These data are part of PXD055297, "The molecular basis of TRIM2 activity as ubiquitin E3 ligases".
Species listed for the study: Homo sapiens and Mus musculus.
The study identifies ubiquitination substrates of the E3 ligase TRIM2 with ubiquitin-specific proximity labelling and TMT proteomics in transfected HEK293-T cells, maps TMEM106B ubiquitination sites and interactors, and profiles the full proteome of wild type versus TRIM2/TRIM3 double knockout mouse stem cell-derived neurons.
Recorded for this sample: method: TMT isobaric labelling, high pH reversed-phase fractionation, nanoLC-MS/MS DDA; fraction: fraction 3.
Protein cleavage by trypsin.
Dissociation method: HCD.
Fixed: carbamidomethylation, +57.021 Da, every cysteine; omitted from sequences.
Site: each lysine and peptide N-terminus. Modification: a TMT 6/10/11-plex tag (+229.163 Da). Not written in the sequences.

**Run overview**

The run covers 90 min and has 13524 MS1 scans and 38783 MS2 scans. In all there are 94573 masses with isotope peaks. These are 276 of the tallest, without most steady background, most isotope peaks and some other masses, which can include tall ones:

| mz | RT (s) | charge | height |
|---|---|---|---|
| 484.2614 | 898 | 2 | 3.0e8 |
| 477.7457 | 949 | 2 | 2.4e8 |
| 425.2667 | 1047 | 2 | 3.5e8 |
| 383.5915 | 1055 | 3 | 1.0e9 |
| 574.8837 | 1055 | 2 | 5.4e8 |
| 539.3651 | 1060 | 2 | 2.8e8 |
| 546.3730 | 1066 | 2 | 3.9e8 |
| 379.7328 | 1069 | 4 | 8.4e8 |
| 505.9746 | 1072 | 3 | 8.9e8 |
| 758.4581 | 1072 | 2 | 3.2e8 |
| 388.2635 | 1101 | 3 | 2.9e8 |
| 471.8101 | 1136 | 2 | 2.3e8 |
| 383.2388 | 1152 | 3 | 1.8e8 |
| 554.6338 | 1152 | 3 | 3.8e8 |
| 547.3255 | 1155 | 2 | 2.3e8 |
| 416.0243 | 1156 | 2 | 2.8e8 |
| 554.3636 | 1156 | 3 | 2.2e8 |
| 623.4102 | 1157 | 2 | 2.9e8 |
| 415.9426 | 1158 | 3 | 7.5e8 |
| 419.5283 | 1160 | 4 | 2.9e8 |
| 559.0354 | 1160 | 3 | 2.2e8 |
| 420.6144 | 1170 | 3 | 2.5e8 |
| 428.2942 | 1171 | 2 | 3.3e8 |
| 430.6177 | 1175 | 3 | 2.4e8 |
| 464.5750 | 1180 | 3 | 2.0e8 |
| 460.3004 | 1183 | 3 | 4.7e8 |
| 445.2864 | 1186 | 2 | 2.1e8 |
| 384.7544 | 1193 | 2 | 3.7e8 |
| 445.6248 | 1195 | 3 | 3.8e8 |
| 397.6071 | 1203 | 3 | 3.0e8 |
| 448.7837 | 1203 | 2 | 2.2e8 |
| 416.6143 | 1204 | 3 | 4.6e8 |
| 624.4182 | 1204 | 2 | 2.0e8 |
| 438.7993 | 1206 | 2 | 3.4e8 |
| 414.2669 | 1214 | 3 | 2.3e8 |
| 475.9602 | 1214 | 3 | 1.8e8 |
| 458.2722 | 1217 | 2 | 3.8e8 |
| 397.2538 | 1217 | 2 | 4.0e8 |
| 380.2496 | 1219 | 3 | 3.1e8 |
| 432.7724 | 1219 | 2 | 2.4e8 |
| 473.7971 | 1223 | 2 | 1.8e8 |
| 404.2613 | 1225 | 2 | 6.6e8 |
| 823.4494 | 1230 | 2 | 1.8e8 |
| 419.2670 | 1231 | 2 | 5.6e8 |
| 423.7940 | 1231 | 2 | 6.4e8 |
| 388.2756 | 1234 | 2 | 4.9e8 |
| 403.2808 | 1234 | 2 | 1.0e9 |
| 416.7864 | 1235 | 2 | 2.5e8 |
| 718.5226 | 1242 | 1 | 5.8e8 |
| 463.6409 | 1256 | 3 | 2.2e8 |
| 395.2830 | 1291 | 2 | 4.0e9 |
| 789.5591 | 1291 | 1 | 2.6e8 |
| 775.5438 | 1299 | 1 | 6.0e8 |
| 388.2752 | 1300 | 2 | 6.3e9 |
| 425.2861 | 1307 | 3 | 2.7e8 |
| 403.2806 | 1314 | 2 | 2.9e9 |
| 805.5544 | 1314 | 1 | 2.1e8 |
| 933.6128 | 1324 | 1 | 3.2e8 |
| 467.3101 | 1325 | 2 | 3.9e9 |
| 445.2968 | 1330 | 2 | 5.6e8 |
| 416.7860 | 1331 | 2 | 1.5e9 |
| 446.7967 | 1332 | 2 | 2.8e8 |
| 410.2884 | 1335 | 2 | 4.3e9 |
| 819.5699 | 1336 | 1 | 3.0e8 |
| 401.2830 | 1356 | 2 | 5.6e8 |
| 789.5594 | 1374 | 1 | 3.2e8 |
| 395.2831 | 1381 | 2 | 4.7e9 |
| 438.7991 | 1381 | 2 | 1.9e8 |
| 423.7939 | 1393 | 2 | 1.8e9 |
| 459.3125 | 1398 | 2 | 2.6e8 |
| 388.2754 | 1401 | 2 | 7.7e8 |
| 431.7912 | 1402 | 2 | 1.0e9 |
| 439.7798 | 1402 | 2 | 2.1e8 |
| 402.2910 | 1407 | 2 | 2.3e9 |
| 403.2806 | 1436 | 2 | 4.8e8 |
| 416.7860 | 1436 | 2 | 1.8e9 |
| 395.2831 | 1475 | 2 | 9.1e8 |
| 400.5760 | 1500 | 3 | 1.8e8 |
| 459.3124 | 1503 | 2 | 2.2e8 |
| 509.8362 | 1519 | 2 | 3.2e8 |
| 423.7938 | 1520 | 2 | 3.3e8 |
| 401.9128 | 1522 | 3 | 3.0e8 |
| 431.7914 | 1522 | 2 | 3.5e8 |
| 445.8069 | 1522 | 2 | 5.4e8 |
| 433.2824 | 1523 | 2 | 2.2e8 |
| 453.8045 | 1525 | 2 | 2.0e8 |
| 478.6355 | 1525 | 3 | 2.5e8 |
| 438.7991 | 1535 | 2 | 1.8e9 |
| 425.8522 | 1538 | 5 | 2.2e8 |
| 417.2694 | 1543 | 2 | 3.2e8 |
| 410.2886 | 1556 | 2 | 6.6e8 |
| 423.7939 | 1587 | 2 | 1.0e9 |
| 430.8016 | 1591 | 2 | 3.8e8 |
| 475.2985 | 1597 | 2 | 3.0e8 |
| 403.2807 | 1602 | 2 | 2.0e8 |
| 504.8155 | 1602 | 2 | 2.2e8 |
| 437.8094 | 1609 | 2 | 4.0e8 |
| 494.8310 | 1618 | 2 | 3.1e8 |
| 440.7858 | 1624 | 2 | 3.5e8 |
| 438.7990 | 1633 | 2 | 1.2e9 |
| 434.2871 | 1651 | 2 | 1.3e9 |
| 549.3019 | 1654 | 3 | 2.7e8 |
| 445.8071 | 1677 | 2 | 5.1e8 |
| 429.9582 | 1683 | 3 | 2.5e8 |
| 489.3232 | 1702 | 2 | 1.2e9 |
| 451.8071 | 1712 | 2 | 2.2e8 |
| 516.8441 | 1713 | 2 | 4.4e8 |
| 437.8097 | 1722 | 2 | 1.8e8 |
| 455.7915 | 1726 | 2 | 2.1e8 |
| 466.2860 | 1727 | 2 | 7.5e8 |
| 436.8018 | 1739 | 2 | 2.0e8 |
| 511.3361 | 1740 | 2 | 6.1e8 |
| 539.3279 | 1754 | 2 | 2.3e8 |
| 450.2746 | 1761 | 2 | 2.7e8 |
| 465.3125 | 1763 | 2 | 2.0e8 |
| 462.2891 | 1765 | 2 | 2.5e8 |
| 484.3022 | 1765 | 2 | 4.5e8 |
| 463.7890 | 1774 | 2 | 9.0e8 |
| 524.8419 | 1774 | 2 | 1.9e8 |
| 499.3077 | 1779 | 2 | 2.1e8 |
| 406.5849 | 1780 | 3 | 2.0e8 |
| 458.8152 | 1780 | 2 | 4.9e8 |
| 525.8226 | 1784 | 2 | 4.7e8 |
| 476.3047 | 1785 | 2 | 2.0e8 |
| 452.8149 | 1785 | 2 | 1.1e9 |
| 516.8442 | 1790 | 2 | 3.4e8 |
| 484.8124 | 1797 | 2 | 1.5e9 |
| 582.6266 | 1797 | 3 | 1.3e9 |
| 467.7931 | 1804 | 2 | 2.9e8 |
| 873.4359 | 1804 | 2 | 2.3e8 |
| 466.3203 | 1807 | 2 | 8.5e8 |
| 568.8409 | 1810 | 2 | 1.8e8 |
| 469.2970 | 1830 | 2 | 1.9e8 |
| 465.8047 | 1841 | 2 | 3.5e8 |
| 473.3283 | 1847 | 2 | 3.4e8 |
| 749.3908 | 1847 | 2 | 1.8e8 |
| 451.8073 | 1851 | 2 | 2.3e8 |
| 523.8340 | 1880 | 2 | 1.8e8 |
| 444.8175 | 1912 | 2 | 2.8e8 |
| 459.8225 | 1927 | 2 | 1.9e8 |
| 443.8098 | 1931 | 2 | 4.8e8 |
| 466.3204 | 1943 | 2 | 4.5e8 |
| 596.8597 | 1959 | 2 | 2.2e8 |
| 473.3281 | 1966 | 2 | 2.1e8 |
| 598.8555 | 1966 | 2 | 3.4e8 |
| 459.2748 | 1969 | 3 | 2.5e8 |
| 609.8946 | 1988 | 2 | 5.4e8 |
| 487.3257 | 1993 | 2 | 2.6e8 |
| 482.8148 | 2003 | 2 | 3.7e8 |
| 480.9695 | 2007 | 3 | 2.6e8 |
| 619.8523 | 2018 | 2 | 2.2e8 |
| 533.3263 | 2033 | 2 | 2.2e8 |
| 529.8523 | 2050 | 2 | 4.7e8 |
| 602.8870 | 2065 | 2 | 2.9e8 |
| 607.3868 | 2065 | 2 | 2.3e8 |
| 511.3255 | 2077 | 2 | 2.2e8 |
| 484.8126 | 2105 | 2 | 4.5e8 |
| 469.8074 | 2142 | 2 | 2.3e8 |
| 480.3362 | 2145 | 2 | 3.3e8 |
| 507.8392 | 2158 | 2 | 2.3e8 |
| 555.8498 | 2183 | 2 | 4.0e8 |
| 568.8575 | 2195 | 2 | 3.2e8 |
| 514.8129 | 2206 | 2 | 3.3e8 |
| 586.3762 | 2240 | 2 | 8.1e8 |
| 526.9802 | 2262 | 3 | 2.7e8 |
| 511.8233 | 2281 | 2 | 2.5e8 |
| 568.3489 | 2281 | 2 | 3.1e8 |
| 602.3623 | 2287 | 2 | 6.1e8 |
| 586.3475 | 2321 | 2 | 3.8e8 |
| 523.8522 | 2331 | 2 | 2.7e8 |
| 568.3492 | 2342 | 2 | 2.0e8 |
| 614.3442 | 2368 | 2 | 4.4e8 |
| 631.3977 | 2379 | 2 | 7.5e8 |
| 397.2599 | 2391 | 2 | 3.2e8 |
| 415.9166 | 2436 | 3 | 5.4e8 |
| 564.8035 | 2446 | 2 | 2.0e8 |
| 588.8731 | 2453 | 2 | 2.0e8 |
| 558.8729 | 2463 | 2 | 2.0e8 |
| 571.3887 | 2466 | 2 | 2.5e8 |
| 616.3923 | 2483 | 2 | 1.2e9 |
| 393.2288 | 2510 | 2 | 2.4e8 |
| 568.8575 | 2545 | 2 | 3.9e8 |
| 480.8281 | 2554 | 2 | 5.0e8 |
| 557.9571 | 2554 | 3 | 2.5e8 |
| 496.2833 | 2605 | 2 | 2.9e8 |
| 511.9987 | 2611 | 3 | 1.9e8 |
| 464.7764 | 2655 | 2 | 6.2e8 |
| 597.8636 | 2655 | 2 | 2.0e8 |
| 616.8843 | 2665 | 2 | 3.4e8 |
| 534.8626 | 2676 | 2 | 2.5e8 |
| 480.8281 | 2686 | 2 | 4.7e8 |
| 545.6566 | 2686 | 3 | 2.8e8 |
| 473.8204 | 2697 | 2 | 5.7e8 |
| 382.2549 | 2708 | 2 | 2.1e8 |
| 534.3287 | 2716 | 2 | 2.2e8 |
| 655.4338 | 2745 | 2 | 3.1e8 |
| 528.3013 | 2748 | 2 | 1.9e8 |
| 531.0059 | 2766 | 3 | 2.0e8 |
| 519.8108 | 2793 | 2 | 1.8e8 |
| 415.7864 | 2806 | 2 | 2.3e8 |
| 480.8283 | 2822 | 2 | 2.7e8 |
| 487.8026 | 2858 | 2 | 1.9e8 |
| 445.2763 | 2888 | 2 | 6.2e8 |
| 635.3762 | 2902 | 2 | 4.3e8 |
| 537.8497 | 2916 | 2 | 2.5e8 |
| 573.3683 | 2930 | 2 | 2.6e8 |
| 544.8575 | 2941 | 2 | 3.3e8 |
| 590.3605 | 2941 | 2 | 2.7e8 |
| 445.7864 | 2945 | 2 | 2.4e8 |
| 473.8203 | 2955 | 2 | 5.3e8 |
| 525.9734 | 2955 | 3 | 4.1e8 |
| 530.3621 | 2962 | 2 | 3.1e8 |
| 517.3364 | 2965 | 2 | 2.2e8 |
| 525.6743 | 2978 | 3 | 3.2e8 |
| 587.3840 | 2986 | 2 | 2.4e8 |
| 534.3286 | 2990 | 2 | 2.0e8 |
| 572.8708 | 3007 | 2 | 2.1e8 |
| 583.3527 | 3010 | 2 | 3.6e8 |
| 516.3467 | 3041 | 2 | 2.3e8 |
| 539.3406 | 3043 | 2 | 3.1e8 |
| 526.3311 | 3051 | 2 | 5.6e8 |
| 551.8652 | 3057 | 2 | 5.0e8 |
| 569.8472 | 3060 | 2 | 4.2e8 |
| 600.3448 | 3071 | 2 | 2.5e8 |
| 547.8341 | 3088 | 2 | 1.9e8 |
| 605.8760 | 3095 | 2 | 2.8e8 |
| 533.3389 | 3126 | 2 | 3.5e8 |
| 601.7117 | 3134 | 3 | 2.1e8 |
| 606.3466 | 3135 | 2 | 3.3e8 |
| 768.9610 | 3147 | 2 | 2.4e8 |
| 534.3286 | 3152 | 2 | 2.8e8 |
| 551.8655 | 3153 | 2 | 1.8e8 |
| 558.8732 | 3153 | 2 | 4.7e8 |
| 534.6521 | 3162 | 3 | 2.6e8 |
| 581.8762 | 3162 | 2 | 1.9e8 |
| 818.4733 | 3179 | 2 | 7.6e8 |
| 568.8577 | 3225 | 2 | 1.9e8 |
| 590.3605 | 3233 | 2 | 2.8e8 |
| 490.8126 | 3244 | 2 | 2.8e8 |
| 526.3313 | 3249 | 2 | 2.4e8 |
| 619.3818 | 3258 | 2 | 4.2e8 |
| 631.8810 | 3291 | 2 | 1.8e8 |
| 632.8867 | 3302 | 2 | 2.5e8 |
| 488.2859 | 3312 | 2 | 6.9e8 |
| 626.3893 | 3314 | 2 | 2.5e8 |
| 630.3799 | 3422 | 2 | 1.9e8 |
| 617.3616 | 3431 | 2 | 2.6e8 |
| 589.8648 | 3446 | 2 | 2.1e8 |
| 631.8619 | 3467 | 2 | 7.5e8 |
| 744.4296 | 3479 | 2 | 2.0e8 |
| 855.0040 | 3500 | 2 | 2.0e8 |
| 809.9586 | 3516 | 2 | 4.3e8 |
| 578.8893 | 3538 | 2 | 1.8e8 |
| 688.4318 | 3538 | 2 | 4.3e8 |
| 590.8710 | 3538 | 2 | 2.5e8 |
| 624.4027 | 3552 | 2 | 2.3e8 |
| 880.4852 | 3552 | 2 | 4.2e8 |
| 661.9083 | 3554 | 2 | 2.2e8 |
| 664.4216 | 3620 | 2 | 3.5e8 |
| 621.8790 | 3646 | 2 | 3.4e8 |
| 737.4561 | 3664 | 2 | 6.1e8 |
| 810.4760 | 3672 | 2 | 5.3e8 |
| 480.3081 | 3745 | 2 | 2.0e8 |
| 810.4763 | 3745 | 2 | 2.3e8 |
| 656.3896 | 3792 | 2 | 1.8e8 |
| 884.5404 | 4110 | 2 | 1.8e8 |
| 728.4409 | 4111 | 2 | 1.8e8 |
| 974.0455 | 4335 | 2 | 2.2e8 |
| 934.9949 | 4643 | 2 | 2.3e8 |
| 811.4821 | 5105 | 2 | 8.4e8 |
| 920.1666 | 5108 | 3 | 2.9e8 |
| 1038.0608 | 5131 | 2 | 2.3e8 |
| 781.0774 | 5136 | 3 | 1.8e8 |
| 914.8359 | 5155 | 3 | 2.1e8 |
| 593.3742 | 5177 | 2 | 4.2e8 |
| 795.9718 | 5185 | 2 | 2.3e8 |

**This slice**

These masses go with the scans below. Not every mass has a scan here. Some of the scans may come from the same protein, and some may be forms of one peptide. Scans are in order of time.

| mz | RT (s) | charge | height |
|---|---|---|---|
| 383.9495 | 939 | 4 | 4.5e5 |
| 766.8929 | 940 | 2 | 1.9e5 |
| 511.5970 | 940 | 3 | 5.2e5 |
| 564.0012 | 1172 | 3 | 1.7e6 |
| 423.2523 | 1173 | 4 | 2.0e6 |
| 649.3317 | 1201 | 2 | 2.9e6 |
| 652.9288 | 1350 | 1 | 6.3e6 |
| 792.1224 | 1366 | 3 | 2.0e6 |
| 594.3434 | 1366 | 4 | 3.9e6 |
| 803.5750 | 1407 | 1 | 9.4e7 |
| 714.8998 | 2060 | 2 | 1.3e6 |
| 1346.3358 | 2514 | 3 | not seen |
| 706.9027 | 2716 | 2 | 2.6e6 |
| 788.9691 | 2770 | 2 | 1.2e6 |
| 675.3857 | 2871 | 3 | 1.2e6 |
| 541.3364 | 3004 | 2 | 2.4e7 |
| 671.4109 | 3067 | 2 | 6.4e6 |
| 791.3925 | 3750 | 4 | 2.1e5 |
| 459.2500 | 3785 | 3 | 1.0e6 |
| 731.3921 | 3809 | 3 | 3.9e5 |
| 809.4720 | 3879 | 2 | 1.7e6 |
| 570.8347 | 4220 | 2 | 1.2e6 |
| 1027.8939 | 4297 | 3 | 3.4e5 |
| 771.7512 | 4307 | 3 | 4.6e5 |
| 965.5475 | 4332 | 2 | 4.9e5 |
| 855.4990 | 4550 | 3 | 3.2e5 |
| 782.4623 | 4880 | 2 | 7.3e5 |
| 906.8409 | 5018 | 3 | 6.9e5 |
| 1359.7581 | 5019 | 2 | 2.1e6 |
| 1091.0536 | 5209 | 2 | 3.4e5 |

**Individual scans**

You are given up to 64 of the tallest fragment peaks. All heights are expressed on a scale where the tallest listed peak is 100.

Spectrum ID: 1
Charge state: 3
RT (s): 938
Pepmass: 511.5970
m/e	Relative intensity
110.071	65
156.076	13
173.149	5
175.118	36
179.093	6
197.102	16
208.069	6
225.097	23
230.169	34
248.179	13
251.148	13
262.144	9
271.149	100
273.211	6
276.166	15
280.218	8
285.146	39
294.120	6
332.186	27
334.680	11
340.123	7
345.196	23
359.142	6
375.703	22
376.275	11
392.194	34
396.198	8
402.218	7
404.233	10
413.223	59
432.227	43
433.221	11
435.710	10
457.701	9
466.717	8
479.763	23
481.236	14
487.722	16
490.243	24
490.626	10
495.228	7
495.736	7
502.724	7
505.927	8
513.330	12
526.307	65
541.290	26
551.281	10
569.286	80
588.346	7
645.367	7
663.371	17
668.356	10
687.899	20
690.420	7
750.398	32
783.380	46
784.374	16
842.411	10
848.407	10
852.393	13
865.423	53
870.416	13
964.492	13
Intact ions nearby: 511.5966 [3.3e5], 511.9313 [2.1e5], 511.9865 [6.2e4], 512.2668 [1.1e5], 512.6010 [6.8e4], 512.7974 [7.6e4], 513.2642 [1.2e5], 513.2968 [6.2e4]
Ion assignments: 175.118 (y1), 276.166 (y2), 413.223 (y3), 526.307 (y4), 663.371 (y5), 332.186 (y5^2+), 750.398 (y6), 375.703 (y6^2+), 865.423 (y7), 433.221 (y7^2+), 964.492 (y8), 551.281 (y9^2+), 345.196 (b1), 432.227 (b2), 569.286 (b3), 285.146 (b3^2+), 668.356 (b4), 334.680 (b4^2+), 783.380 (b5), 392.194 (b5^2+), 870.416 (b6), 435.710 (b6^2+), 396.198 (y3-NH3), 495.228 (b7-H2O^2+), 404.233 (a2), 541.290 (a3), 197.102 (int(SH-CO)), 225.097 (int(SH)), 251.148 (int(HL)), 340.123 (int(DSH)), 110.071 (imm H), 230.169 (intact tag)
Leading candidate: DSHVDSHLHTR
How sure: 0.99
Could also be: nothing close
Protein: Aminomethyltransferase, mitochondrial (Amt, Q8CFA2)

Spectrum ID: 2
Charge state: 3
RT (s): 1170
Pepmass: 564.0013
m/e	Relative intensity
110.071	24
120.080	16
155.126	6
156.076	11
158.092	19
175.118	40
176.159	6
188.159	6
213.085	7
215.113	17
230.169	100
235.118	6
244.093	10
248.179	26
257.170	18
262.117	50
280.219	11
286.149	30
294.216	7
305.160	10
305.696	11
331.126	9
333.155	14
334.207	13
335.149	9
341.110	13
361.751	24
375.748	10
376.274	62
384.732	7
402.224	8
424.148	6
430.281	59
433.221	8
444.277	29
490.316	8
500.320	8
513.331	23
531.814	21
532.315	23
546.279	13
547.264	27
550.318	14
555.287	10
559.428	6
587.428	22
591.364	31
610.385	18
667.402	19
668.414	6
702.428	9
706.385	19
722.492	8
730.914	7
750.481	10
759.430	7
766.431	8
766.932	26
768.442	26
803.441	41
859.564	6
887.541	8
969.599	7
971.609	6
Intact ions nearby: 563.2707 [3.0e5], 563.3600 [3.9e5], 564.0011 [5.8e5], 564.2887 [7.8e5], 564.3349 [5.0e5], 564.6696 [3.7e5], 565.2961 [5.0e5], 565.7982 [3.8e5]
Ion assignments: 376.274 (y1), 490.316 (y2), 591.364 (y3), 706.385 (y4), 803.441 (y5), 402.224 (y5^2+), 587.428 (b1), 294.216 (b1^2+), 750.481 (b2), 375.748 (b2^2+), 887.541 (b3), 444.277 (b3^2+), 550.318 (b5^2+), 559.428 (a1), 722.492 (a2), 331.126 (int(DTN)), 110.071 (imm H), 230.169 (intact tag)
Leading candidate: KYHPDTNK
How sure: 0.99
Could also be: nothing close
Protein: DnaJ homolog subfamily A member 3, mitochondrial (Dnaja3, Q99M87)

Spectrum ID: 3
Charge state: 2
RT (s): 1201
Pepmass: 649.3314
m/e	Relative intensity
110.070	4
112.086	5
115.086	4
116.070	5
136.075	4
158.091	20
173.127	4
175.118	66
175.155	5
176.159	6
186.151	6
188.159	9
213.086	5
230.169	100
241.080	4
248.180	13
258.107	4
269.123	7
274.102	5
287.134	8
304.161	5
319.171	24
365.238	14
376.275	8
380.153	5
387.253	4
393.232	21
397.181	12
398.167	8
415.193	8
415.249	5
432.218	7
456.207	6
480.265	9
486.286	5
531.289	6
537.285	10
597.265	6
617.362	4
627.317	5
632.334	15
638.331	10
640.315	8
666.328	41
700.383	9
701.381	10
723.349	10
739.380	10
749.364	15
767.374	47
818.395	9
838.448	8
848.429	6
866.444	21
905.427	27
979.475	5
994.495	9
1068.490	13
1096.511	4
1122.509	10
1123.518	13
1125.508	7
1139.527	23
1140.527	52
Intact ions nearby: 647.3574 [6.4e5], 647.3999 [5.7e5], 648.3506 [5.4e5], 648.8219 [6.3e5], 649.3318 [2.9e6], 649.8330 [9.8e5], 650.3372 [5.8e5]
Ion assignments: 175.118 (y1), 304.161 (y2), 432.218 (y3), 531.289 (y4), 632.334 (y5), 818.395 (y7), 905.427 (y8), 393.232 (b1), 480.265 (b2), 537.285 (b3), 666.328 (b4), 767.374 (b5), 866.444 (b6), 994.495 (b7), 158.091 (y1-NH3), 287.134 (y2-NH3), 415.193 (y3-NH3), 749.364 (b5-H2O), 848.429 (b6-H2O), 365.238 (a1), 638.331 (a4), 739.380 (a5), 838.448 (a6), 258.107 (int(QE)), 274.102 (int(SGE)), 112.086 (imm R-NH3), 136.075 (imm Y), 230.169 (intact tag)
Leading candidate: YSGETVQER
How sure: 0.99
Could also be: nothing close
Protein: Complex I assembly factor TIMMDC1, mitochondrial (Timmdc1, Q8BUY5)
Another precursor seems to contribute: GQAVDYDGSR, charge 2, m/z 648.82; its peaks: 319.171 (y3), 415.249 (b2), 486.286 (b3), 597.265 (y5), 700.383 (b5)

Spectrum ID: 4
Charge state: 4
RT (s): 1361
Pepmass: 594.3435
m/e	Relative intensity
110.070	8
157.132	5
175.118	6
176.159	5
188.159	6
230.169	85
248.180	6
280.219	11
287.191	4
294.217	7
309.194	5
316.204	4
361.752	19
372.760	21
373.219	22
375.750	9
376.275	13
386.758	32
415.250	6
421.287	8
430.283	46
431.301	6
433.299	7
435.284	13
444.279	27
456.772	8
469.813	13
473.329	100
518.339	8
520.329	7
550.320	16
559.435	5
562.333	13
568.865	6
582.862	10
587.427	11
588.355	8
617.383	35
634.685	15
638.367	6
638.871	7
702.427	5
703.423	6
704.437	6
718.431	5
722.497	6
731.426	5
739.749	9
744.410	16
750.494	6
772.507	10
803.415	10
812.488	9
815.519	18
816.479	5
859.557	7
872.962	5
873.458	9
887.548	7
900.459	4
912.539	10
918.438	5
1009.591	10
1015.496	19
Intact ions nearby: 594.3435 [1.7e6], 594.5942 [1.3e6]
Against scan 2, this peptide measures about 684.36 Da heavier. Recurring here: scan 2's b1, b1^2+, b2, b2^2+, b3, b3^2+, b5^2+ and y1. Shifted by that mass, divided by the ion's charge: that scan's y5^2+ to 744.410 (y9^2+ here).
Ion assignments: 376.275 (y1), 473.329 (y2), 588.355 (y3), 638.367 (y7^2+), 744.410 (y9^2+), 587.427 (b1), 294.217 (b1^2+), 750.494 (b2), 375.750 (b2^2+), 887.548 (b3), 444.279 (b3^2+), 550.320 (b5^2+), 634.685 (b10^3+), 559.435 (a1), 722.497 (a2), 859.557 (a3), 900.459 (int(PDTNKD)), 110.070 (imm H), 230.169 (intact tag), 638.871 (y7^2+ M+1)
Leading candidate: KYHPDTNKDDPK
How sure: 0.99
Could also be: nothing close
Protein: DnaJ homolog subfamily A member 3, mitochondrial (Dnaja3, Q99M87)

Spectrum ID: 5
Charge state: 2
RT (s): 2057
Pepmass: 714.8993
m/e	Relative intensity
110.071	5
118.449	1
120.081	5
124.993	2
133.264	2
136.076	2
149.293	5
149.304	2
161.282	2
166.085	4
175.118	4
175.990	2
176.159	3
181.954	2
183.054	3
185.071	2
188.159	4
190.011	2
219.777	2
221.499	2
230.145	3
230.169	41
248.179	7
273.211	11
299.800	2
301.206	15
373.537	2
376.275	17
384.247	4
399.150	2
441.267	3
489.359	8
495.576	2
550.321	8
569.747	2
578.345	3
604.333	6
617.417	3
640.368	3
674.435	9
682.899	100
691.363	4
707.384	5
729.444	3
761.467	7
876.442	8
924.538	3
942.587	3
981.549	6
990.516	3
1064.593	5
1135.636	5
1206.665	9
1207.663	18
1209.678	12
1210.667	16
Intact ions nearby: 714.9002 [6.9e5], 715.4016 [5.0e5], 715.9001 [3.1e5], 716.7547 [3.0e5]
Ion assignments: 376.275 (y1), 489.359 (y2), 617.417 (y3), 674.435 (y4), 761.467 (y5), 924.538 (y6), 981.549 (y7), 301.206 (b1), 1064.593 (y8-CH4SO), 441.267 (b3-CH4SO), 691.363 (b5-CH4SO), 876.442 (b7-CH4SO), 273.211 (a1), 682.899 (precursor-CH4SO^2+), 136.076 (imm Y), 230.169 (intact tag)
Leading candidate: AM(+15.99)GYSGQLK
How sure: 0.99
Could also be: nothing close
Protein: THO complex subunit 2 (Thoc2, B1AZI6)

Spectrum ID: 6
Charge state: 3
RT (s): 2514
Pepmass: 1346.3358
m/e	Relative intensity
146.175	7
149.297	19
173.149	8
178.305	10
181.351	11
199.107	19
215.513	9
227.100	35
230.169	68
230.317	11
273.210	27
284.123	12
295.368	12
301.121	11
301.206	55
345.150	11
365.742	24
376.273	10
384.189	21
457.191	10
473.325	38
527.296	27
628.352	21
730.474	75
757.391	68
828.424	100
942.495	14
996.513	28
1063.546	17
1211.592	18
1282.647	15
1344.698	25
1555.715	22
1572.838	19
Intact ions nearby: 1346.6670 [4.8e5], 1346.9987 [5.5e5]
Ion assignments: 376.273 (y1), 473.325 (y2), 730.474 (y4), 365.742 (y4^2+), 1344.698 (y9), 1063.546 (y17^2+), 301.206 (b1), 527.296 (b3), 628.352 (b4), 757.391 (b5), 828.424 (b6), 996.513 (b8), 1211.592 (b10), 1282.647 (b11), 1555.715 (b14), 273.210 (a1), 199.107 (int(PE-CO)), 227.100 (int(PE)), 284.123 (int(PEG)), 457.191 (int(PETE)), 230.169 (intact tag)
Leading candidate: APETEAPASQAGTDEPEPEGTAVQVQENQDTRPK via the M+1 peak
How sure: 0.90
Could also be: nothing close
Protein: Melanoma-associated antigen D1 (Maged2, Q9ER67)

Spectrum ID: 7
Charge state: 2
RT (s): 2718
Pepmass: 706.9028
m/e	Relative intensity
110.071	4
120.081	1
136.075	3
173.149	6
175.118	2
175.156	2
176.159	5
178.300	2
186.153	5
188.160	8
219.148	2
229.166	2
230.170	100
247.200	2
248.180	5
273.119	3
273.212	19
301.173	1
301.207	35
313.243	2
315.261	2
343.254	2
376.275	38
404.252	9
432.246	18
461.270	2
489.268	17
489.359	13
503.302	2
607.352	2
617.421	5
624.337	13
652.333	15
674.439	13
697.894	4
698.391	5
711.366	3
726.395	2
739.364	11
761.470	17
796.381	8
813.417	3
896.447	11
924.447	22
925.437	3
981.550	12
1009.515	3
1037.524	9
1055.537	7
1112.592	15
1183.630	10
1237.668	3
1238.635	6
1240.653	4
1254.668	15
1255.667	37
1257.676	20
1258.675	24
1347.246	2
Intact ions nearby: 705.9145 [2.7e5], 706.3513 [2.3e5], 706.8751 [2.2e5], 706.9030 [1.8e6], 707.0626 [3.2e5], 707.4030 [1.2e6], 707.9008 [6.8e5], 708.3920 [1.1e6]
Compared with scan 5, the neutral mass is about 15.99 Da lighter. Recurring here: scan 5's b1, y1, y2, y3, y4, y5 and y7.
Ion assignments: 376.275 (y1), 489.359 (y2), 617.421 (y3), 674.439 (y4), 761.470 (y5), 981.550 (y7), 1112.592 (y8), 301.207 (b1), 432.246 (b2), 489.268 (b3), 652.333 (b4), 739.364 (b5), 796.381 (b6), 924.447 (b7), 1037.524 (b8), 273.212 (a1), 404.252 (a2), 461.270 (a3), 624.337 (a4), 711.366 (a5), 896.447 (a7), 697.894 (precursor-H2O^2+), 698.391 (precursor-NH3^2+), 273.119 (int(SGQ)), 136.075 (imm Y), 230.170 (intact tag)
Leading candidate: AMGYSGQLK
How sure: 0.99
Could also be: nothing close
Protein: THO complex subunit 2 (Thoc2, B1AZI6)

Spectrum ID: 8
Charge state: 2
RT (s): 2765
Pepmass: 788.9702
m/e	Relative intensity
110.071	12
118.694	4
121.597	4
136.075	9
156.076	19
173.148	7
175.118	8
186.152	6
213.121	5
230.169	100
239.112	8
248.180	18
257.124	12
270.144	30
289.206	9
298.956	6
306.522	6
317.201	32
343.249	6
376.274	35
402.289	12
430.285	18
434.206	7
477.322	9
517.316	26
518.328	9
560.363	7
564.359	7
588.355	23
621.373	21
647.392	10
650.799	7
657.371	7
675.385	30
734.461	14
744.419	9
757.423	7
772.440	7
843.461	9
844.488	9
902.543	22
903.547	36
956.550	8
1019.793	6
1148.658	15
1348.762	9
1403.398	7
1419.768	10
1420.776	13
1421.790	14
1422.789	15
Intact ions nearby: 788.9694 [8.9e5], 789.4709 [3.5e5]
Ion assignments: 376.274 (y1), 477.322 (y2), 564.359 (y3), 621.373 (y4), 734.461 (y5), 902.543 (y7), 317.201 (b1), 430.285 (b2), 517.316 (b3), 588.355 (b4), 675.385 (b5), 772.440 (b6), 843.461 (b7), 956.550 (b8), 657.371 (b5-H2O), 289.206 (a1), 402.289 (a2), 560.363 (a4), 647.392 (a5), 230.169 (intact tag)
Leading candidate: SLSASPALGSTK
How sure: 0.99
Could also be: nothing close
Protein: NAD kinase (Nadk, P58058)

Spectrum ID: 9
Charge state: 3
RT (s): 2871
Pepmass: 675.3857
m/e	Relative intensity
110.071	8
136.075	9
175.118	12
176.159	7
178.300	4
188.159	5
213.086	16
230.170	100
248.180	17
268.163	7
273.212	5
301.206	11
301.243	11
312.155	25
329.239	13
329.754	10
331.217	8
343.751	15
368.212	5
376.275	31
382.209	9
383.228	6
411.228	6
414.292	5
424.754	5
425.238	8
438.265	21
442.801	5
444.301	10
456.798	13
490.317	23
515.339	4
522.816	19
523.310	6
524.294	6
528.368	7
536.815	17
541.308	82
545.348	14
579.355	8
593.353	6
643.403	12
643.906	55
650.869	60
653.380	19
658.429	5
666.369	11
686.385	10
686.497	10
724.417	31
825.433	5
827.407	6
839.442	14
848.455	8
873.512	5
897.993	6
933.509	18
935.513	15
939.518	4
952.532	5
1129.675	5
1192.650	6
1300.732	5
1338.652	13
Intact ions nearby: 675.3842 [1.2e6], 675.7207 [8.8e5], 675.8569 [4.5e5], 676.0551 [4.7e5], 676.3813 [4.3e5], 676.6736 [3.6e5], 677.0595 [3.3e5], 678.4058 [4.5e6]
Ion assignments: 376.275 (y1), 490.317 (y2), 653.380 (y3), 724.417 (y4), 839.442 (y5), 952.532 (y6), 1338.652 (y9), 848.455 (y10^2+), 329.239 (b1), 686.497 (b2), 343.751 (b2^2+), 456.798 (b4^2+), 536.815 (b5^2+), 593.353 (b6^2+), 1300.732 (b7), 650.869 (b7^2+), 686.385 (b8^2+), 301.243 (a1), 136.075 (imm Y), 230.170 (intact tag)
Leading candidate: VKPECLDAYNK
How sure: 0.99
Could also be: nothing close
Protein: Protein NipSnap homolog 2 (Nipsnap2, O55126)

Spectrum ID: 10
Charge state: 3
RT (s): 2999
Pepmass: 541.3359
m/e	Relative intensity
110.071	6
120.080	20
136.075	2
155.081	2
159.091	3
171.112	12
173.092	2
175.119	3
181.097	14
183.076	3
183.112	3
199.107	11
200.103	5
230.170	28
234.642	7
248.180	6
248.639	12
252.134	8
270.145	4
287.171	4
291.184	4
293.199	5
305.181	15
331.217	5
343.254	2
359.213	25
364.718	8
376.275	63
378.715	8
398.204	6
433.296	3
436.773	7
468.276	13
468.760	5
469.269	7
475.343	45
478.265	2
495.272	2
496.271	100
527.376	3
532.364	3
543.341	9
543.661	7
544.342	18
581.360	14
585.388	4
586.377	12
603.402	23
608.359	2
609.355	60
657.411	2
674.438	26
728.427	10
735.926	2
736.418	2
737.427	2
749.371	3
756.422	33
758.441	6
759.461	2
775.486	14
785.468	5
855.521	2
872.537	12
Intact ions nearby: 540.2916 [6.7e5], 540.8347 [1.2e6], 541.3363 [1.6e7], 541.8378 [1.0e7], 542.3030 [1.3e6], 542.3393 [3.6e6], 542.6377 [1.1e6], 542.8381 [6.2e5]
Ion assignments: no ion series assigned
Leading candidate: unassigned

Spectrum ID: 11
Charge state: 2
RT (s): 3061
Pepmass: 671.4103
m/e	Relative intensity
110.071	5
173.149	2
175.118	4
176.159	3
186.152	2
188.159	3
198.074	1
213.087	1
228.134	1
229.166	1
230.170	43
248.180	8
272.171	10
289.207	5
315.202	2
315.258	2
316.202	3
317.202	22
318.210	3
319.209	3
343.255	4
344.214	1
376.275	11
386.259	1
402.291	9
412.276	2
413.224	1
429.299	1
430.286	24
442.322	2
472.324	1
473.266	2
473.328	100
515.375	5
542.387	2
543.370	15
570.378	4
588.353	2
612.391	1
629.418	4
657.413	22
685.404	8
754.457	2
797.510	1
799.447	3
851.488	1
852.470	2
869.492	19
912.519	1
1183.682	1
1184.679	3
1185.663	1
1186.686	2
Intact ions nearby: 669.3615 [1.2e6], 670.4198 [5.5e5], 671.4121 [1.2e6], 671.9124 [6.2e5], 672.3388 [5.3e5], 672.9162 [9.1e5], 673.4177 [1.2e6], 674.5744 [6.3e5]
Ion assignments: 376.275 (y1), 473.328 (y2), 588.353 (y3), 343.255 (b1), 430.286 (b2), 869.492 (b6), 412.276 (b2-H2O), 851.488 (b6-H2O), 852.470 (b6-NH3), 315.258 (a1), 402.291 (a2), 213.087 (int(DP)), 230.170 (intact tag)
Leading candidate: ISVPQDPK
How sure: 0.75
Could also be: ISVQPDPK, probability 0.20
The peaks leave doubt about the order of one residue pair.
Protein: Spermatogenesis-associated protein 31D1 (SPATA31D1, Q6ZQQ2, Homo sapiens), if the peptide is right

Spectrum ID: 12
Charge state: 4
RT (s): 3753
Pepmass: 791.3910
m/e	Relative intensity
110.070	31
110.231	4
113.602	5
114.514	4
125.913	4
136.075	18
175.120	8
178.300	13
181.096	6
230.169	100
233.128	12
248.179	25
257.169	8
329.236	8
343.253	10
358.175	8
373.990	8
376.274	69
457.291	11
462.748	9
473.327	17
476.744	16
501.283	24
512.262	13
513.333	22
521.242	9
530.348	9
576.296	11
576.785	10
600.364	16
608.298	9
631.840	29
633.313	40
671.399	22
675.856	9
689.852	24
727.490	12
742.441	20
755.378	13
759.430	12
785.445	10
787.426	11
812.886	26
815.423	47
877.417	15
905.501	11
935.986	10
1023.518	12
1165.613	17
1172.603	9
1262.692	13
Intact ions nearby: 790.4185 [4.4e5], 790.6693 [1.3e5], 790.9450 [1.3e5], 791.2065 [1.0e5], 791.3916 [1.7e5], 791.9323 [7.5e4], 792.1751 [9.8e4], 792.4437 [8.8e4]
Ion assignments: 376.274 (y1), 513.333 (y2), 257.169 (y2^2+), 600.364 (y3), 671.399 (y4), 742.441 (y5), 905.501 (y6), 1165.613 (y8), 631.840 (y9^2+), 329.236 (b1), 501.283 (b3), 815.423 (b5), 476.744 (b6^2+), 1023.518 (b7), 512.262 (b7^2+), 576.296 (b8^2+), 633.313 (b9^2+), 689.852 (b10^2+), 755.378 (b11^2+), 812.886 (b12^2+), 787.426 (a5), 358.175 (int(PPY)), 110.070 (imm H), 136.075 (imm Y), 230.169 (intact tag)
Leading candidate: VGDWQHAQNIMDQM(+15.99)PPYYAASHK via the M+1 peak
How sure: 0.95
Could also be: nothing close
Protein: THO complex subunit 2 (Thoc2, B1AZI6)

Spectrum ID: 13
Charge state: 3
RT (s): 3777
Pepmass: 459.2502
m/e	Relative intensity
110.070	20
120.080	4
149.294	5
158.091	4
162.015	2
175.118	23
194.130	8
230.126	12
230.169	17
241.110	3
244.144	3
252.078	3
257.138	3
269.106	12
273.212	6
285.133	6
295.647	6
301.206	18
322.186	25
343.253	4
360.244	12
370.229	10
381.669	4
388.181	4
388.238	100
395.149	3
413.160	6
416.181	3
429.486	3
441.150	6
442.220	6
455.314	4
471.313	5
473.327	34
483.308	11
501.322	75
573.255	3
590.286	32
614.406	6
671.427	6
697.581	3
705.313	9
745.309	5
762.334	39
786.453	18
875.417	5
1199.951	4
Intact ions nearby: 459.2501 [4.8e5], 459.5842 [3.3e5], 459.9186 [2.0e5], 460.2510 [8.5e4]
Ion assignments: 175.118 (y1), 322.186 (y2), 230.126 (y3^2+), 590.286 (y4), 295.647 (y4^2+), 705.313 (y5), 762.334 (y6), 381.669 (y6^2+), 875.417 (y7), 301.206 (b1), 388.238 (b2), 501.322 (b3), 614.406 (b4), 671.427 (b5), 786.453 (b6), 158.091 (y1-NH3), 442.220 (y3-NH3), 573.255 (y4-NH3), 745.309 (y6-NH3), 370.229 (b2-H2O), 483.308 (b3-H2O), 273.212 (a1), 360.244 (a2), 473.327 (a3), 241.110 (int(MH-CO)), 257.138 (int(HF-CO)), 269.106 (int(MH)), 285.133 (int(HF)), 441.150 (int(GDMH)), 110.070 (imm H), 120.080 (imm F), 230.169 (intact tag)
Leading candidate: ASLLGDMHFR
How sure: 0.99
Could also be: nothing close
Protein: RNA-binding protein FXR2 (Fxr2, Q9WVR4)

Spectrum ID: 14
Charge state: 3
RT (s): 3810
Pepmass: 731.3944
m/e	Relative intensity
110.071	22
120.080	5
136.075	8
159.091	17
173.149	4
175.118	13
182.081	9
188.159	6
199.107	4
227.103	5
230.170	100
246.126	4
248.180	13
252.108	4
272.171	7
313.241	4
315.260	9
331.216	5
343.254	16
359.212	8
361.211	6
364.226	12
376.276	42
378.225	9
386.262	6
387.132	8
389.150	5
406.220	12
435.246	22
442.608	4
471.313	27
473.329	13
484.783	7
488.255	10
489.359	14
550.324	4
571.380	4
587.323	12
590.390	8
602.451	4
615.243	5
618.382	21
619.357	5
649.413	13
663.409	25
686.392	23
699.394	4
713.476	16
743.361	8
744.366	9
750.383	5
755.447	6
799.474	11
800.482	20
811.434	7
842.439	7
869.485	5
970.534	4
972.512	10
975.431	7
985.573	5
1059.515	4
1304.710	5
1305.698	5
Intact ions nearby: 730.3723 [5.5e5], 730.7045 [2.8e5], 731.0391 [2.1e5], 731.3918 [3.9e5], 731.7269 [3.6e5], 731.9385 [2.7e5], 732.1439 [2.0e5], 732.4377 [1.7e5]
Ion assignments: 182.081 (y1), 343.254 (b1), 471.313 (b2), 618.382 (b3), 755.447 (b4), 378.225 (b4^2+), 869.485 (b5), 435.246 (b5^2+), 484.783 (b6^2+), 663.409 (b7^2+), 970.534 (b12^2+), 315.260 (a1), 590.390 (a3), 387.132 (int(PEC)), 389.150 (int(CLD)), 571.380 (int(NVK)), 615.243 (int(PECLD)), 110.071 (imm H), 120.080 (imm F), 136.075 (imm Y), 230.170 (intact tag)
Leading candidate: LQFHNVKPECLDAY
How sure: 0.65
Could also be: IQFHNVKPECLDAY, probability 0.35
The sequence fits with Ile and with Leu.
Protein: Protein NipSnap homolog 2 (Nipsnap2, O55126) (or a close relative)

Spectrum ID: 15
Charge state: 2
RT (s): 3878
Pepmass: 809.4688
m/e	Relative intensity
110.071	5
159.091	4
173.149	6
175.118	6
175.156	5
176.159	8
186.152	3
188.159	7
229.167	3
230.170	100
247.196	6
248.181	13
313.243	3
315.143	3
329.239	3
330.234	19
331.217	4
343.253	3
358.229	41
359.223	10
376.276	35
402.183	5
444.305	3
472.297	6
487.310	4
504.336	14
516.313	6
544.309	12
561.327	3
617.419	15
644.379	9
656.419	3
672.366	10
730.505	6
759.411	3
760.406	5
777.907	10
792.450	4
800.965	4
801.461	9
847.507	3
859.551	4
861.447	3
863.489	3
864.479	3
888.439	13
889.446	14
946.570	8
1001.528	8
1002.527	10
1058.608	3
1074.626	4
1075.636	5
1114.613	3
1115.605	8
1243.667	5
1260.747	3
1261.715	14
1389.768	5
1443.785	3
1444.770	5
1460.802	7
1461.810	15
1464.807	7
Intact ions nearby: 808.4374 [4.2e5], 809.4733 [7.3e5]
Ion assignments: 376.276 (y1), 504.336 (y2), 617.419 (y3), 730.505 (y4), 859.551 (y5), 946.570 (y6), 1074.626 (y7), 358.229 (b1), 544.309 (b2), 672.366 (b3), 759.411 (b4), 888.439 (b5), 1001.528 (b6), 1114.613 (b7), 487.310 (y2-NH3), 330.234 (a1), 516.313 (a2), 644.379 (a3), 800.965 (precursor-NH3^2+), 159.091 (imm W), 230.170 (intact tag), 889.446 (b5 M+1), 1075.636 (y7 M+1)
Leading candidate: QWQSELLQK
How sure: 0.99
Could also be: nothing close
Protein: BTB/POZ domain-containing protein KCTD8 (Kctd8, Q50H33)

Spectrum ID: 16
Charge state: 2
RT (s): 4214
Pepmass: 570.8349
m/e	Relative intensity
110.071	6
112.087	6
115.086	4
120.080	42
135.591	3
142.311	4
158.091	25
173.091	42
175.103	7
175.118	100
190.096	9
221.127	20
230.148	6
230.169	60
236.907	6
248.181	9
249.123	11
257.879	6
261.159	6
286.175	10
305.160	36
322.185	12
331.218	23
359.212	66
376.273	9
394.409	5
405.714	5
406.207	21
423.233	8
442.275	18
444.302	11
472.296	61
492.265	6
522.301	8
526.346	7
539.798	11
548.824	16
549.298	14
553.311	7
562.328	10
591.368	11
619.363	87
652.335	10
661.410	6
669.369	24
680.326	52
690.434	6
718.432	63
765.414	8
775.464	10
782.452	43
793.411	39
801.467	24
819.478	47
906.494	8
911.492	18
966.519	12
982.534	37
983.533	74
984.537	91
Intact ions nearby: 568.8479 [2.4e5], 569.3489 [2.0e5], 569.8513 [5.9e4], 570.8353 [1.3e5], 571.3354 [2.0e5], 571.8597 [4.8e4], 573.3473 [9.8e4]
Ion assignments: 175.118 (y1), 322.185 (y2), 423.233 (y3), 522.301 (y4), 669.369 (y5), 782.452 (y6), 359.212 (b1), 472.296 (b2), 619.363 (b3), 718.432 (b4), 819.478 (b5), 158.091 (y1-NH3), 305.160 (y2-NH3), 406.207 (y3-NH3), 801.467 (b5-H2O), 331.218 (a1), 444.302 (a2), 591.368 (a3), 690.434 (a4), 221.127 (int(TF-CO)), 249.123 (int(TF)), 261.159 (int(IF)), 112.087 (imm R-NH3), 120.080 (imm F), 230.169 (intact tag)
Leading candidate: EIFVTFR
How sure: 0.99
Could also be: nothing close
Protein: DnaJ homolog subfamily A member 3, mitochondrial (Dnaja3, Q99M87)

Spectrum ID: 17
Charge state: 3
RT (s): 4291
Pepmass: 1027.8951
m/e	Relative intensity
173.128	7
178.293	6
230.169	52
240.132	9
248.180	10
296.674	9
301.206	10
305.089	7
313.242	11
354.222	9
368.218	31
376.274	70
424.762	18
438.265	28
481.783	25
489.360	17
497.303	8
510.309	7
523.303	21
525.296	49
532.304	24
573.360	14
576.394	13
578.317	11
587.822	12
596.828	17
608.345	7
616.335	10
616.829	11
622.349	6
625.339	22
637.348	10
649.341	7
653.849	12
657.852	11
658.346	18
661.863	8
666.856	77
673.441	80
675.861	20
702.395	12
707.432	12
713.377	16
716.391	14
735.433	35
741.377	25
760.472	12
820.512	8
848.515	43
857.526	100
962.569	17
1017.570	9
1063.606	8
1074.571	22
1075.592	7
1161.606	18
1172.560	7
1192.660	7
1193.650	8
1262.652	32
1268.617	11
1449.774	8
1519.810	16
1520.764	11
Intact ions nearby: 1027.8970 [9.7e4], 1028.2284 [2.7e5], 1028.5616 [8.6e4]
Ion assignments: 376.274 (y1), 489.360 (y2), 576.394 (y3), 673.441 (y4), 760.472 (y5), 857.526 (y6), 1074.571 (y8), 1161.606 (y9), 1262.652 (y10), 1519.810 (y13), 301.206 (b1), 438.265 (b2), 525.296 (b3), 622.349 (b4), 735.433 (b5), 368.218 (b5^2+), 848.515 (b6), 424.762 (b6^2+), 962.569 (b7), 481.783 (b7^2+), 1063.606 (b8), 532.304 (b8^2+), 1192.660 (b9), 596.828 (b9^2+), 625.339 (b10^2+), 675.861 (b11^2+), 1449.774 (b12), 523.303 (b8-H2O^2+), 587.822 (b9-H2O^2+), 616.335 (b10-H2O^2+), 616.829 (b10-NH3^2+), 666.856 (b11-H2O^2+), 716.391 (b12-H2O^2+), 497.303 (a3), 707.432 (a5), 305.089 (int(SGC)), 230.169 (intact tag)
Leading candidate: AHSPILNTEGTVIGTVTSGCPSPSLK
How sure: 0.99
Could also be: nothing close
Protein: Aminomethyltransferase, mitochondrial (Amt, Q8CFA2)

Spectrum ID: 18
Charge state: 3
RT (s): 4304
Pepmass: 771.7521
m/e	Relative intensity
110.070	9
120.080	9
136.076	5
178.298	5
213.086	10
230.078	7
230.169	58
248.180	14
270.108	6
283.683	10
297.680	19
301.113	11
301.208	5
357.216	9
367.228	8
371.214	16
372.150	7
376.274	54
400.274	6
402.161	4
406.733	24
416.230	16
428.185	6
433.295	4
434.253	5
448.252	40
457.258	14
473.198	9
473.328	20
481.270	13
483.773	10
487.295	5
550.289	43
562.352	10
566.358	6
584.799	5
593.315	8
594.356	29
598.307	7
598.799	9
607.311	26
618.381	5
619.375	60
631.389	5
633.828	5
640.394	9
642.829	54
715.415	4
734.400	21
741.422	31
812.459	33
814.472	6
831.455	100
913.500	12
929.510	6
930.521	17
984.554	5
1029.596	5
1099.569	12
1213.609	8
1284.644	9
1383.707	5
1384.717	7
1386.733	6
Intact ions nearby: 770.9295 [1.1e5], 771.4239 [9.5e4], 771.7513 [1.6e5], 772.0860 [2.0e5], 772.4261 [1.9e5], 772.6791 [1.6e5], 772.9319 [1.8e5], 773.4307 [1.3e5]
Ion assignments: 376.274 (y1), 562.352 (y2), 619.375 (y3), 734.400 (y4), 831.455 (y5), 416.230 (y5^2+), 930.521 (y6), 1029.596 (y7), 367.228 (b1), 481.270 (b2), 594.356 (b3), 297.680 (b3^2+), 741.422 (b4), 371.214 (b4^2+), 812.459 (b5), 406.733 (b5^2+), 913.500 (b6), 457.258 (b6^2+), 1099.569 (b8), 550.289 (b8^2+), 1213.609 (b9), 607.311 (b9^2+), 1284.644 (b10), 642.829 (b10^2+), 1383.707 (b11), 448.252 (b6-H2O^2+), 483.773 (b7-H2O^2+), 598.307 (b9-H2O^2+), 598.799 (b9-NH3^2+), 633.828 (b10-H2O^2+), 566.358 (a3), 213.086 (int(PD)), 230.078 (int(DN)), 270.108 (int(PDG)), 301.113 (int(ADN)), 372.150 (int(ADNA)), 402.161 (int(TADN)), 110.070 (imm H), 120.080 (imm F), 230.169 (intact tag), 1384.717 (b11 M+1)
Leading candidate: HNLFATADNAVVPDGWK
How sure: 0.99
Could also be: nothing close
Protein: Zinc finger, ZZ-type with EF hand domain 1 (Zzef1, A0A140LJ04)

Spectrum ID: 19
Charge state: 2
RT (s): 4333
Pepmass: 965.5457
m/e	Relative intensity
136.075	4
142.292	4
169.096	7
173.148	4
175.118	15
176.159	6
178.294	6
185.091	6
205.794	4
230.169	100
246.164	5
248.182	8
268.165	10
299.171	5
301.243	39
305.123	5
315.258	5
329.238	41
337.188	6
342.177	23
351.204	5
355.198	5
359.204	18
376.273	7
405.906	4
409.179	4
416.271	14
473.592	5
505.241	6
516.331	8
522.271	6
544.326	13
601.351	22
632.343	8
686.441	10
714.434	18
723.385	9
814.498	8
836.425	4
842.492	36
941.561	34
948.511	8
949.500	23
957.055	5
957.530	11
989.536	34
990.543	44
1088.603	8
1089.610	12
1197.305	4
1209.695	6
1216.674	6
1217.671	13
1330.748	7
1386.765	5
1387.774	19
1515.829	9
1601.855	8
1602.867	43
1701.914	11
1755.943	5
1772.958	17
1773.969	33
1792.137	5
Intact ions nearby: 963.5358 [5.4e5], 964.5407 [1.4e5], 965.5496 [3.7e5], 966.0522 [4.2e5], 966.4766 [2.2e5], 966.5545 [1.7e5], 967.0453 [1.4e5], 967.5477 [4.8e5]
Ion assignments: 175.118 (y1), 359.204 (y3), 522.271 (y4), 989.536 (y9), 1088.603 (y10), 1216.674 (y11), 1386.765 (y13), 1601.855 (y15), 329.238 (b1), 416.271 (b2), 544.326 (b3), 601.351 (b4), 714.434 (b5), 842.492 (b6), 941.561 (b7), 342.177 (y3-NH3), 505.241 (y4-NH3), 301.243 (a1), 516.331 (a3), 686.441 (a5), 814.498 (a6), 169.096 (int(PA)), 185.091 (int(PS)), 268.165 (int(VPA)), 299.171 (int(QGL)), 355.198 (int(PAVS)), 136.075 (imm Y), 230.169 (intact tag)
Leading candidate: VSQGLQVPAVSLYPSR
How sure: 0.90
Could also be: nothing close
Protein: Rap guanine nucleotide exchange factor 2 (Rapgef2, A0A0A6YWG7)

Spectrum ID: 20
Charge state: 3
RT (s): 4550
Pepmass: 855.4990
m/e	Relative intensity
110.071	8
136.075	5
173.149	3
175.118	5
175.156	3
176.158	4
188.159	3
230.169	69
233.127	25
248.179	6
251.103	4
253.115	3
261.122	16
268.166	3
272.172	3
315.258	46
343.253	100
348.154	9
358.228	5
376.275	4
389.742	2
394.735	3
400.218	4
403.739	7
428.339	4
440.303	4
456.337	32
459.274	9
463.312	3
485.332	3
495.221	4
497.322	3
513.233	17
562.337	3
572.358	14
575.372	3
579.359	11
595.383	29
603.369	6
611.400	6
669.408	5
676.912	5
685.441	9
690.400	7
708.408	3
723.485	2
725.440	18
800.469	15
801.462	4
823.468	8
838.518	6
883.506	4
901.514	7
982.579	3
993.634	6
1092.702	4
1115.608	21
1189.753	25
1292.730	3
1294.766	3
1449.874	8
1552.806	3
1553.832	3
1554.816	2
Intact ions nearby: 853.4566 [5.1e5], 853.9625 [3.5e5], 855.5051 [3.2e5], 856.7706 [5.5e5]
Ion assignments: 175.118 (y1), 272.172 (y2), 579.359 (y5), 993.634 (y7), 497.322 (y7^2+), 1092.702 (y8), 1189.753 (y9), 595.383 (y9^2+), 676.912 (y10^2+), 1449.874 (y11), 725.440 (y11^2+), 358.228 (b1), 459.274 (b2), 572.358 (b3), 685.441 (b4), 800.469 (b5), 901.514 (b6), 1115.608 (b8), 562.337 (y5-NH3), 883.506 (b6-H2O), 982.579 (b7-H2O), 1553.832 (b12-H2O), 1554.816 (b12-NH3), 136.075 (imm Y), 230.169 (intact tag)
Leading candidate: QTIIDTVDPYPVGKPPLPR
How sure: 0.99
Could also be: nothing close
Protein: Rap guanine nucleotide exchange factor 2 (Rapgef2, A0A0A6YWG7)

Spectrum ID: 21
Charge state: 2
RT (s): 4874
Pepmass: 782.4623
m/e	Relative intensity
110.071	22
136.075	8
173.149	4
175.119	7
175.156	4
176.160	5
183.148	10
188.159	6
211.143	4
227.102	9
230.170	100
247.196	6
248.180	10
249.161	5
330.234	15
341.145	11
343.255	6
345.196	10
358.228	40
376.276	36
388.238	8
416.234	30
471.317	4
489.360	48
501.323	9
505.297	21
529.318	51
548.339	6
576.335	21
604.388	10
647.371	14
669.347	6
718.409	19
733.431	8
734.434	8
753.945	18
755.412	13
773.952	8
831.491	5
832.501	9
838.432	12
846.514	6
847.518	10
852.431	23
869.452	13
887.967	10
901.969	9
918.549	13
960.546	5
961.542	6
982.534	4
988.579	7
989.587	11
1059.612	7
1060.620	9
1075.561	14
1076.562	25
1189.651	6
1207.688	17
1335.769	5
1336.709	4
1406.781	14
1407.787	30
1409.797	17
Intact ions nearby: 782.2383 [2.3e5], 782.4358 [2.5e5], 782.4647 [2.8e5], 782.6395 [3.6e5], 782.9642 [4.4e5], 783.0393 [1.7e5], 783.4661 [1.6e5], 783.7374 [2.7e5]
Ion assignments: 376.276 (y1), 489.360 (y2), 604.388 (y3), 733.431 (y4), 846.514 (y5), 988.579 (y7), 358.228 (b1), 505.297 (b2), 576.335 (b3), 647.371 (b4), 718.409 (b5), 831.491 (b6), 1075.561 (b8), 330.234 (a1), 548.339 (a3), 773.952 (precursor-NH3^2+), 230.170 (intact tag)
Leading candidate: QFAAALEDLK
How sure: 0.99
Could also be: nothing close
Protein: Protein TANC2 (Tanc2, A2A690)

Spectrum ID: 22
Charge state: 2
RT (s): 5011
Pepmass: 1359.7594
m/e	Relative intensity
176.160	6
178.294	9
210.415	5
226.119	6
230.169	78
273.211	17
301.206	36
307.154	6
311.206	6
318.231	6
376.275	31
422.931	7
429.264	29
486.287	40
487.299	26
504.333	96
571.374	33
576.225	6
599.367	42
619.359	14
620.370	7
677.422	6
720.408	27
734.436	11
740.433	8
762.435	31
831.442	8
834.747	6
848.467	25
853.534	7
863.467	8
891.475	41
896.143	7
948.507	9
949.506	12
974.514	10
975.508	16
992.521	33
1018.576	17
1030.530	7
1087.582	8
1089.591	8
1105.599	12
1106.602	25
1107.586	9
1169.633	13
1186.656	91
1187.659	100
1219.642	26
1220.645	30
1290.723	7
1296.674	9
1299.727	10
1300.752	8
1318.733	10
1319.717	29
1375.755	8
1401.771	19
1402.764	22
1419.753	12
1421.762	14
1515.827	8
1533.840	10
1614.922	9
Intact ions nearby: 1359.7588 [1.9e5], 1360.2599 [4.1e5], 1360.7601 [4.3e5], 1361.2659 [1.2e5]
Ion assignments: 376.275 (y1), 504.333 (y2), 619.359 (y3), 720.408 (y4), 848.467 (y5), 1018.576 (y7), 1089.591 (y8), 1186.656 (y9), 1299.727 (y10), 301.206 (b1), 429.264 (b2), 486.287 (b3), 599.367 (b4), 762.435 (b5), 891.475 (b6), 992.521 (b7), 1105.599 (b8), 1219.642 (b9), 1318.733 (b10), 1419.753 (b11), 487.299 (y2-NH3), 831.442 (y5-NH3), 1169.633 (y9-NH3), 974.514 (b7-H2O), 975.508 (b7-NH3), 1087.582 (b8-H2O), 1401.771 (b11-H2O), 1515.827 (b12-NH3), 273.211 (a1), 571.374 (a4), 734.436 (a5), 1290.723 (a10), 226.119 (int(PAG)), 230.169 (intact tag), 1187.659 (y9 M+1), 1220.645 (b9 M+1), 1402.764 (b11-H2O M+1)
Leading candidate: AQGLYETINVTIPAGIQTDQK
How sure: 0.99
Could also be: nothing close
Protein: DnaJ homolog subfamily A member 3, mitochondrial (Dnaja3, Q99M87)

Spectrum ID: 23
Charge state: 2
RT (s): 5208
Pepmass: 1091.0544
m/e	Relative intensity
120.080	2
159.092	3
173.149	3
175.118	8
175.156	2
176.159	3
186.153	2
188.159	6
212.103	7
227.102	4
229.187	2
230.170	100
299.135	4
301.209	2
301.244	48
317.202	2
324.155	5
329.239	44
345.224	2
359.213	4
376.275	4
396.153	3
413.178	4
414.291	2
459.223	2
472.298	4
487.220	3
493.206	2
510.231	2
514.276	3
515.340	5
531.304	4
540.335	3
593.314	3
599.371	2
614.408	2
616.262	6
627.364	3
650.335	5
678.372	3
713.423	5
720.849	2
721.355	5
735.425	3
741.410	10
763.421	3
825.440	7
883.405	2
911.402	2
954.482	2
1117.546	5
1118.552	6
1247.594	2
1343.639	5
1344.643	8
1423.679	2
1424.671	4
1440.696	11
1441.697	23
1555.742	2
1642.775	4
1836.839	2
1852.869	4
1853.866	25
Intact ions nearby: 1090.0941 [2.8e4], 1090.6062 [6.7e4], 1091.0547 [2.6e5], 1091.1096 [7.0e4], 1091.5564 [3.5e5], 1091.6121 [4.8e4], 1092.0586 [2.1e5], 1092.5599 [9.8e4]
Ion assignments: 175.118 (y1), 345.224 (y3), 531.304 (y4), 678.372 (y5), 825.440 (y6), 954.482 (y7), 1117.546 (y8), 1343.639 (y10), 1440.696 (y11), 720.849 (y11^2+), 1852.869 (y15), 329.239 (b1), 540.335 (b3), 627.364 (b4), 741.410 (b5), 514.276 (y4-NH3), 1423.679 (y11-NH3), 301.244 (a1), 599.371 (a4), 299.135 (int(PNS)), 324.155 (int(PPE)), 413.178 (int(PNSN)), 487.220 (int(PPEY)), 510.231 (int(PNSNP)), 616.262 (int(PPEYE)), 120.080 (imm F), 159.092 (imm W), 230.170 (intact tag), 1118.552 (y8 M+1), 1344.643 (y10 M+1), 1424.671 (y11-NH3 M+1)
Leading candidate: VPNSNPPEYEFFWGLR
How sure: 0.99
Could also be: nothing close
Protein: Melanoma-associated antigen D1 (Maged2, Q9ER67)

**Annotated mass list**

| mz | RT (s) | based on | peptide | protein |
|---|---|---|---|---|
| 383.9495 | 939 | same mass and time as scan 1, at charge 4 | DSHVDSHLHTR | Amt |
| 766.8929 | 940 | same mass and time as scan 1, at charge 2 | DSHVDSHLHTR | Amt |
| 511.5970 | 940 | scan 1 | DSHVDSHLHTR | Amt |
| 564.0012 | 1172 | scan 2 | KYHPDTNK | Dnaja3 |
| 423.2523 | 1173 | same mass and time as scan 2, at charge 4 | KYHPDTNK | Dnaja3 |
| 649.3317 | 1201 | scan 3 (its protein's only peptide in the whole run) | YSGETVQER | Timmdc1 (rests on one peptide) |
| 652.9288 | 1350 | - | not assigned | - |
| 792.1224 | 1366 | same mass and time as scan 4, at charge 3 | KYHPDTNKDDPK | Dnaja3 |
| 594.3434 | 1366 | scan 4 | KYHPDTNKDDPK | Dnaja3 |
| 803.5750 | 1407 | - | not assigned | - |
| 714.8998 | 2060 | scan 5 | AM(+15.99)GYSGQLK | Thoc2 |
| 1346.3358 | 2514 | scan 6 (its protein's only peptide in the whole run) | APETEAPASQAGTDEPEPEGTAVQVQENQDTRPK via the M+1 peak | Maged2 (rests on one peptide) |
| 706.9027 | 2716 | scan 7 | AMGYSGQLK | Thoc2 |
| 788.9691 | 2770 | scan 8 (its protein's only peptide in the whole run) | SLSASPALGSTK | Nadk (rests on one peptide) |
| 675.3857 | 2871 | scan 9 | VKPECLDAYNK | Nipsnap2 |
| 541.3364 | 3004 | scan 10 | not assigned | - |
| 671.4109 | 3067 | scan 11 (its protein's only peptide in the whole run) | ISVPQDPK (uncertain) | SPATA31D1, if the peptide is right (rests on one peptide) |
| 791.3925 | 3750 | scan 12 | VGDWQHAQNIMDQM(+15.99)PPYYAASHK via the M+1 peak | Thoc2 |
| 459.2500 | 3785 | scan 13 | ASLLGDMHFR | Fxr2 |
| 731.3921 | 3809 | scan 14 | LQFHNVKPECLDAY (I or L uncertain) | Nipsnap2 (or a close relative) |
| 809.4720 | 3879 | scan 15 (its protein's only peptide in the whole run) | QWQSELLQK | Kctd8 (rests on one peptide) |
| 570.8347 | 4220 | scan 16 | EIFVTFR | Dnaja3 |
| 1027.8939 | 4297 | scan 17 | AHSPILNTEGTVIGTVTSGCPSPSLK | Amt |
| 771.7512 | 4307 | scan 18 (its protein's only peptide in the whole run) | HNLFATADNAVVPDGWK | Zzef1 (rests on one peptide) |
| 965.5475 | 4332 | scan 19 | VSQGLQVPAVSLYPSR | Rapgef2 |
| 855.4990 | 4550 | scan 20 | QTIIDTVDPYPVGKPPLPR | Rapgef2 |
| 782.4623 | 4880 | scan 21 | QFAAALEDLK | Tanc2 |
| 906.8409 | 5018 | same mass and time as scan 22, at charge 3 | AQGLYETINVTIPAGIQTDQK | Dnaja3 |
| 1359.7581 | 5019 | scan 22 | AQGLYETINVTIPAGIQTDQK | Dnaja3 |
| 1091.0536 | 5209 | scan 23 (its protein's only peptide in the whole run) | VPNSNPPEYEFFWGLR | Maged2 (rests on one peptide) |

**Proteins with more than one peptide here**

- Scans 1 and 17: 2 peptides of Aminomethyltransferase, mitochondrial (Amt, Q8CFA2). These scans cover residues 63-73 and 332-357 of its 403 residues.
- Scans 2, 4, 16 and 22: 4 peptides of DnaJ homolog subfamily A member 3, mitochondrial (Dnaja3, Q99M87). These scans cover residues 119-130, 326-332 and 365-385 of its 480 residues.
- Scans 5, 7 and 12: 2 peptides of THO complex subunit 2 (Thoc2, B1AZI6). These scans cover residues 355-377 and 1166-1174 of its 1594 residues.
- Scans 6 and 23: 2 peptides of Melanoma-associated antigen D1 (Maged2, Q9ER67). These scans cover residues 138-171 and 431-446 of its 616 residues.
- Scans 9 and 14: 2 peptides of Protein NipSnap homolog 2 (Nipsnap2, O55126). These scans cover residues 71-86 of its 281 residues. 1 of the peptides could also come from a close relative.
- Scans 19 and 20: 2 peptides of Rap guanine nucleotide exchange factor 2 (Rapgef2, A0A0A6YWG7). These scans cover residues 140-158 and 1197-1212 of its 1644 residues.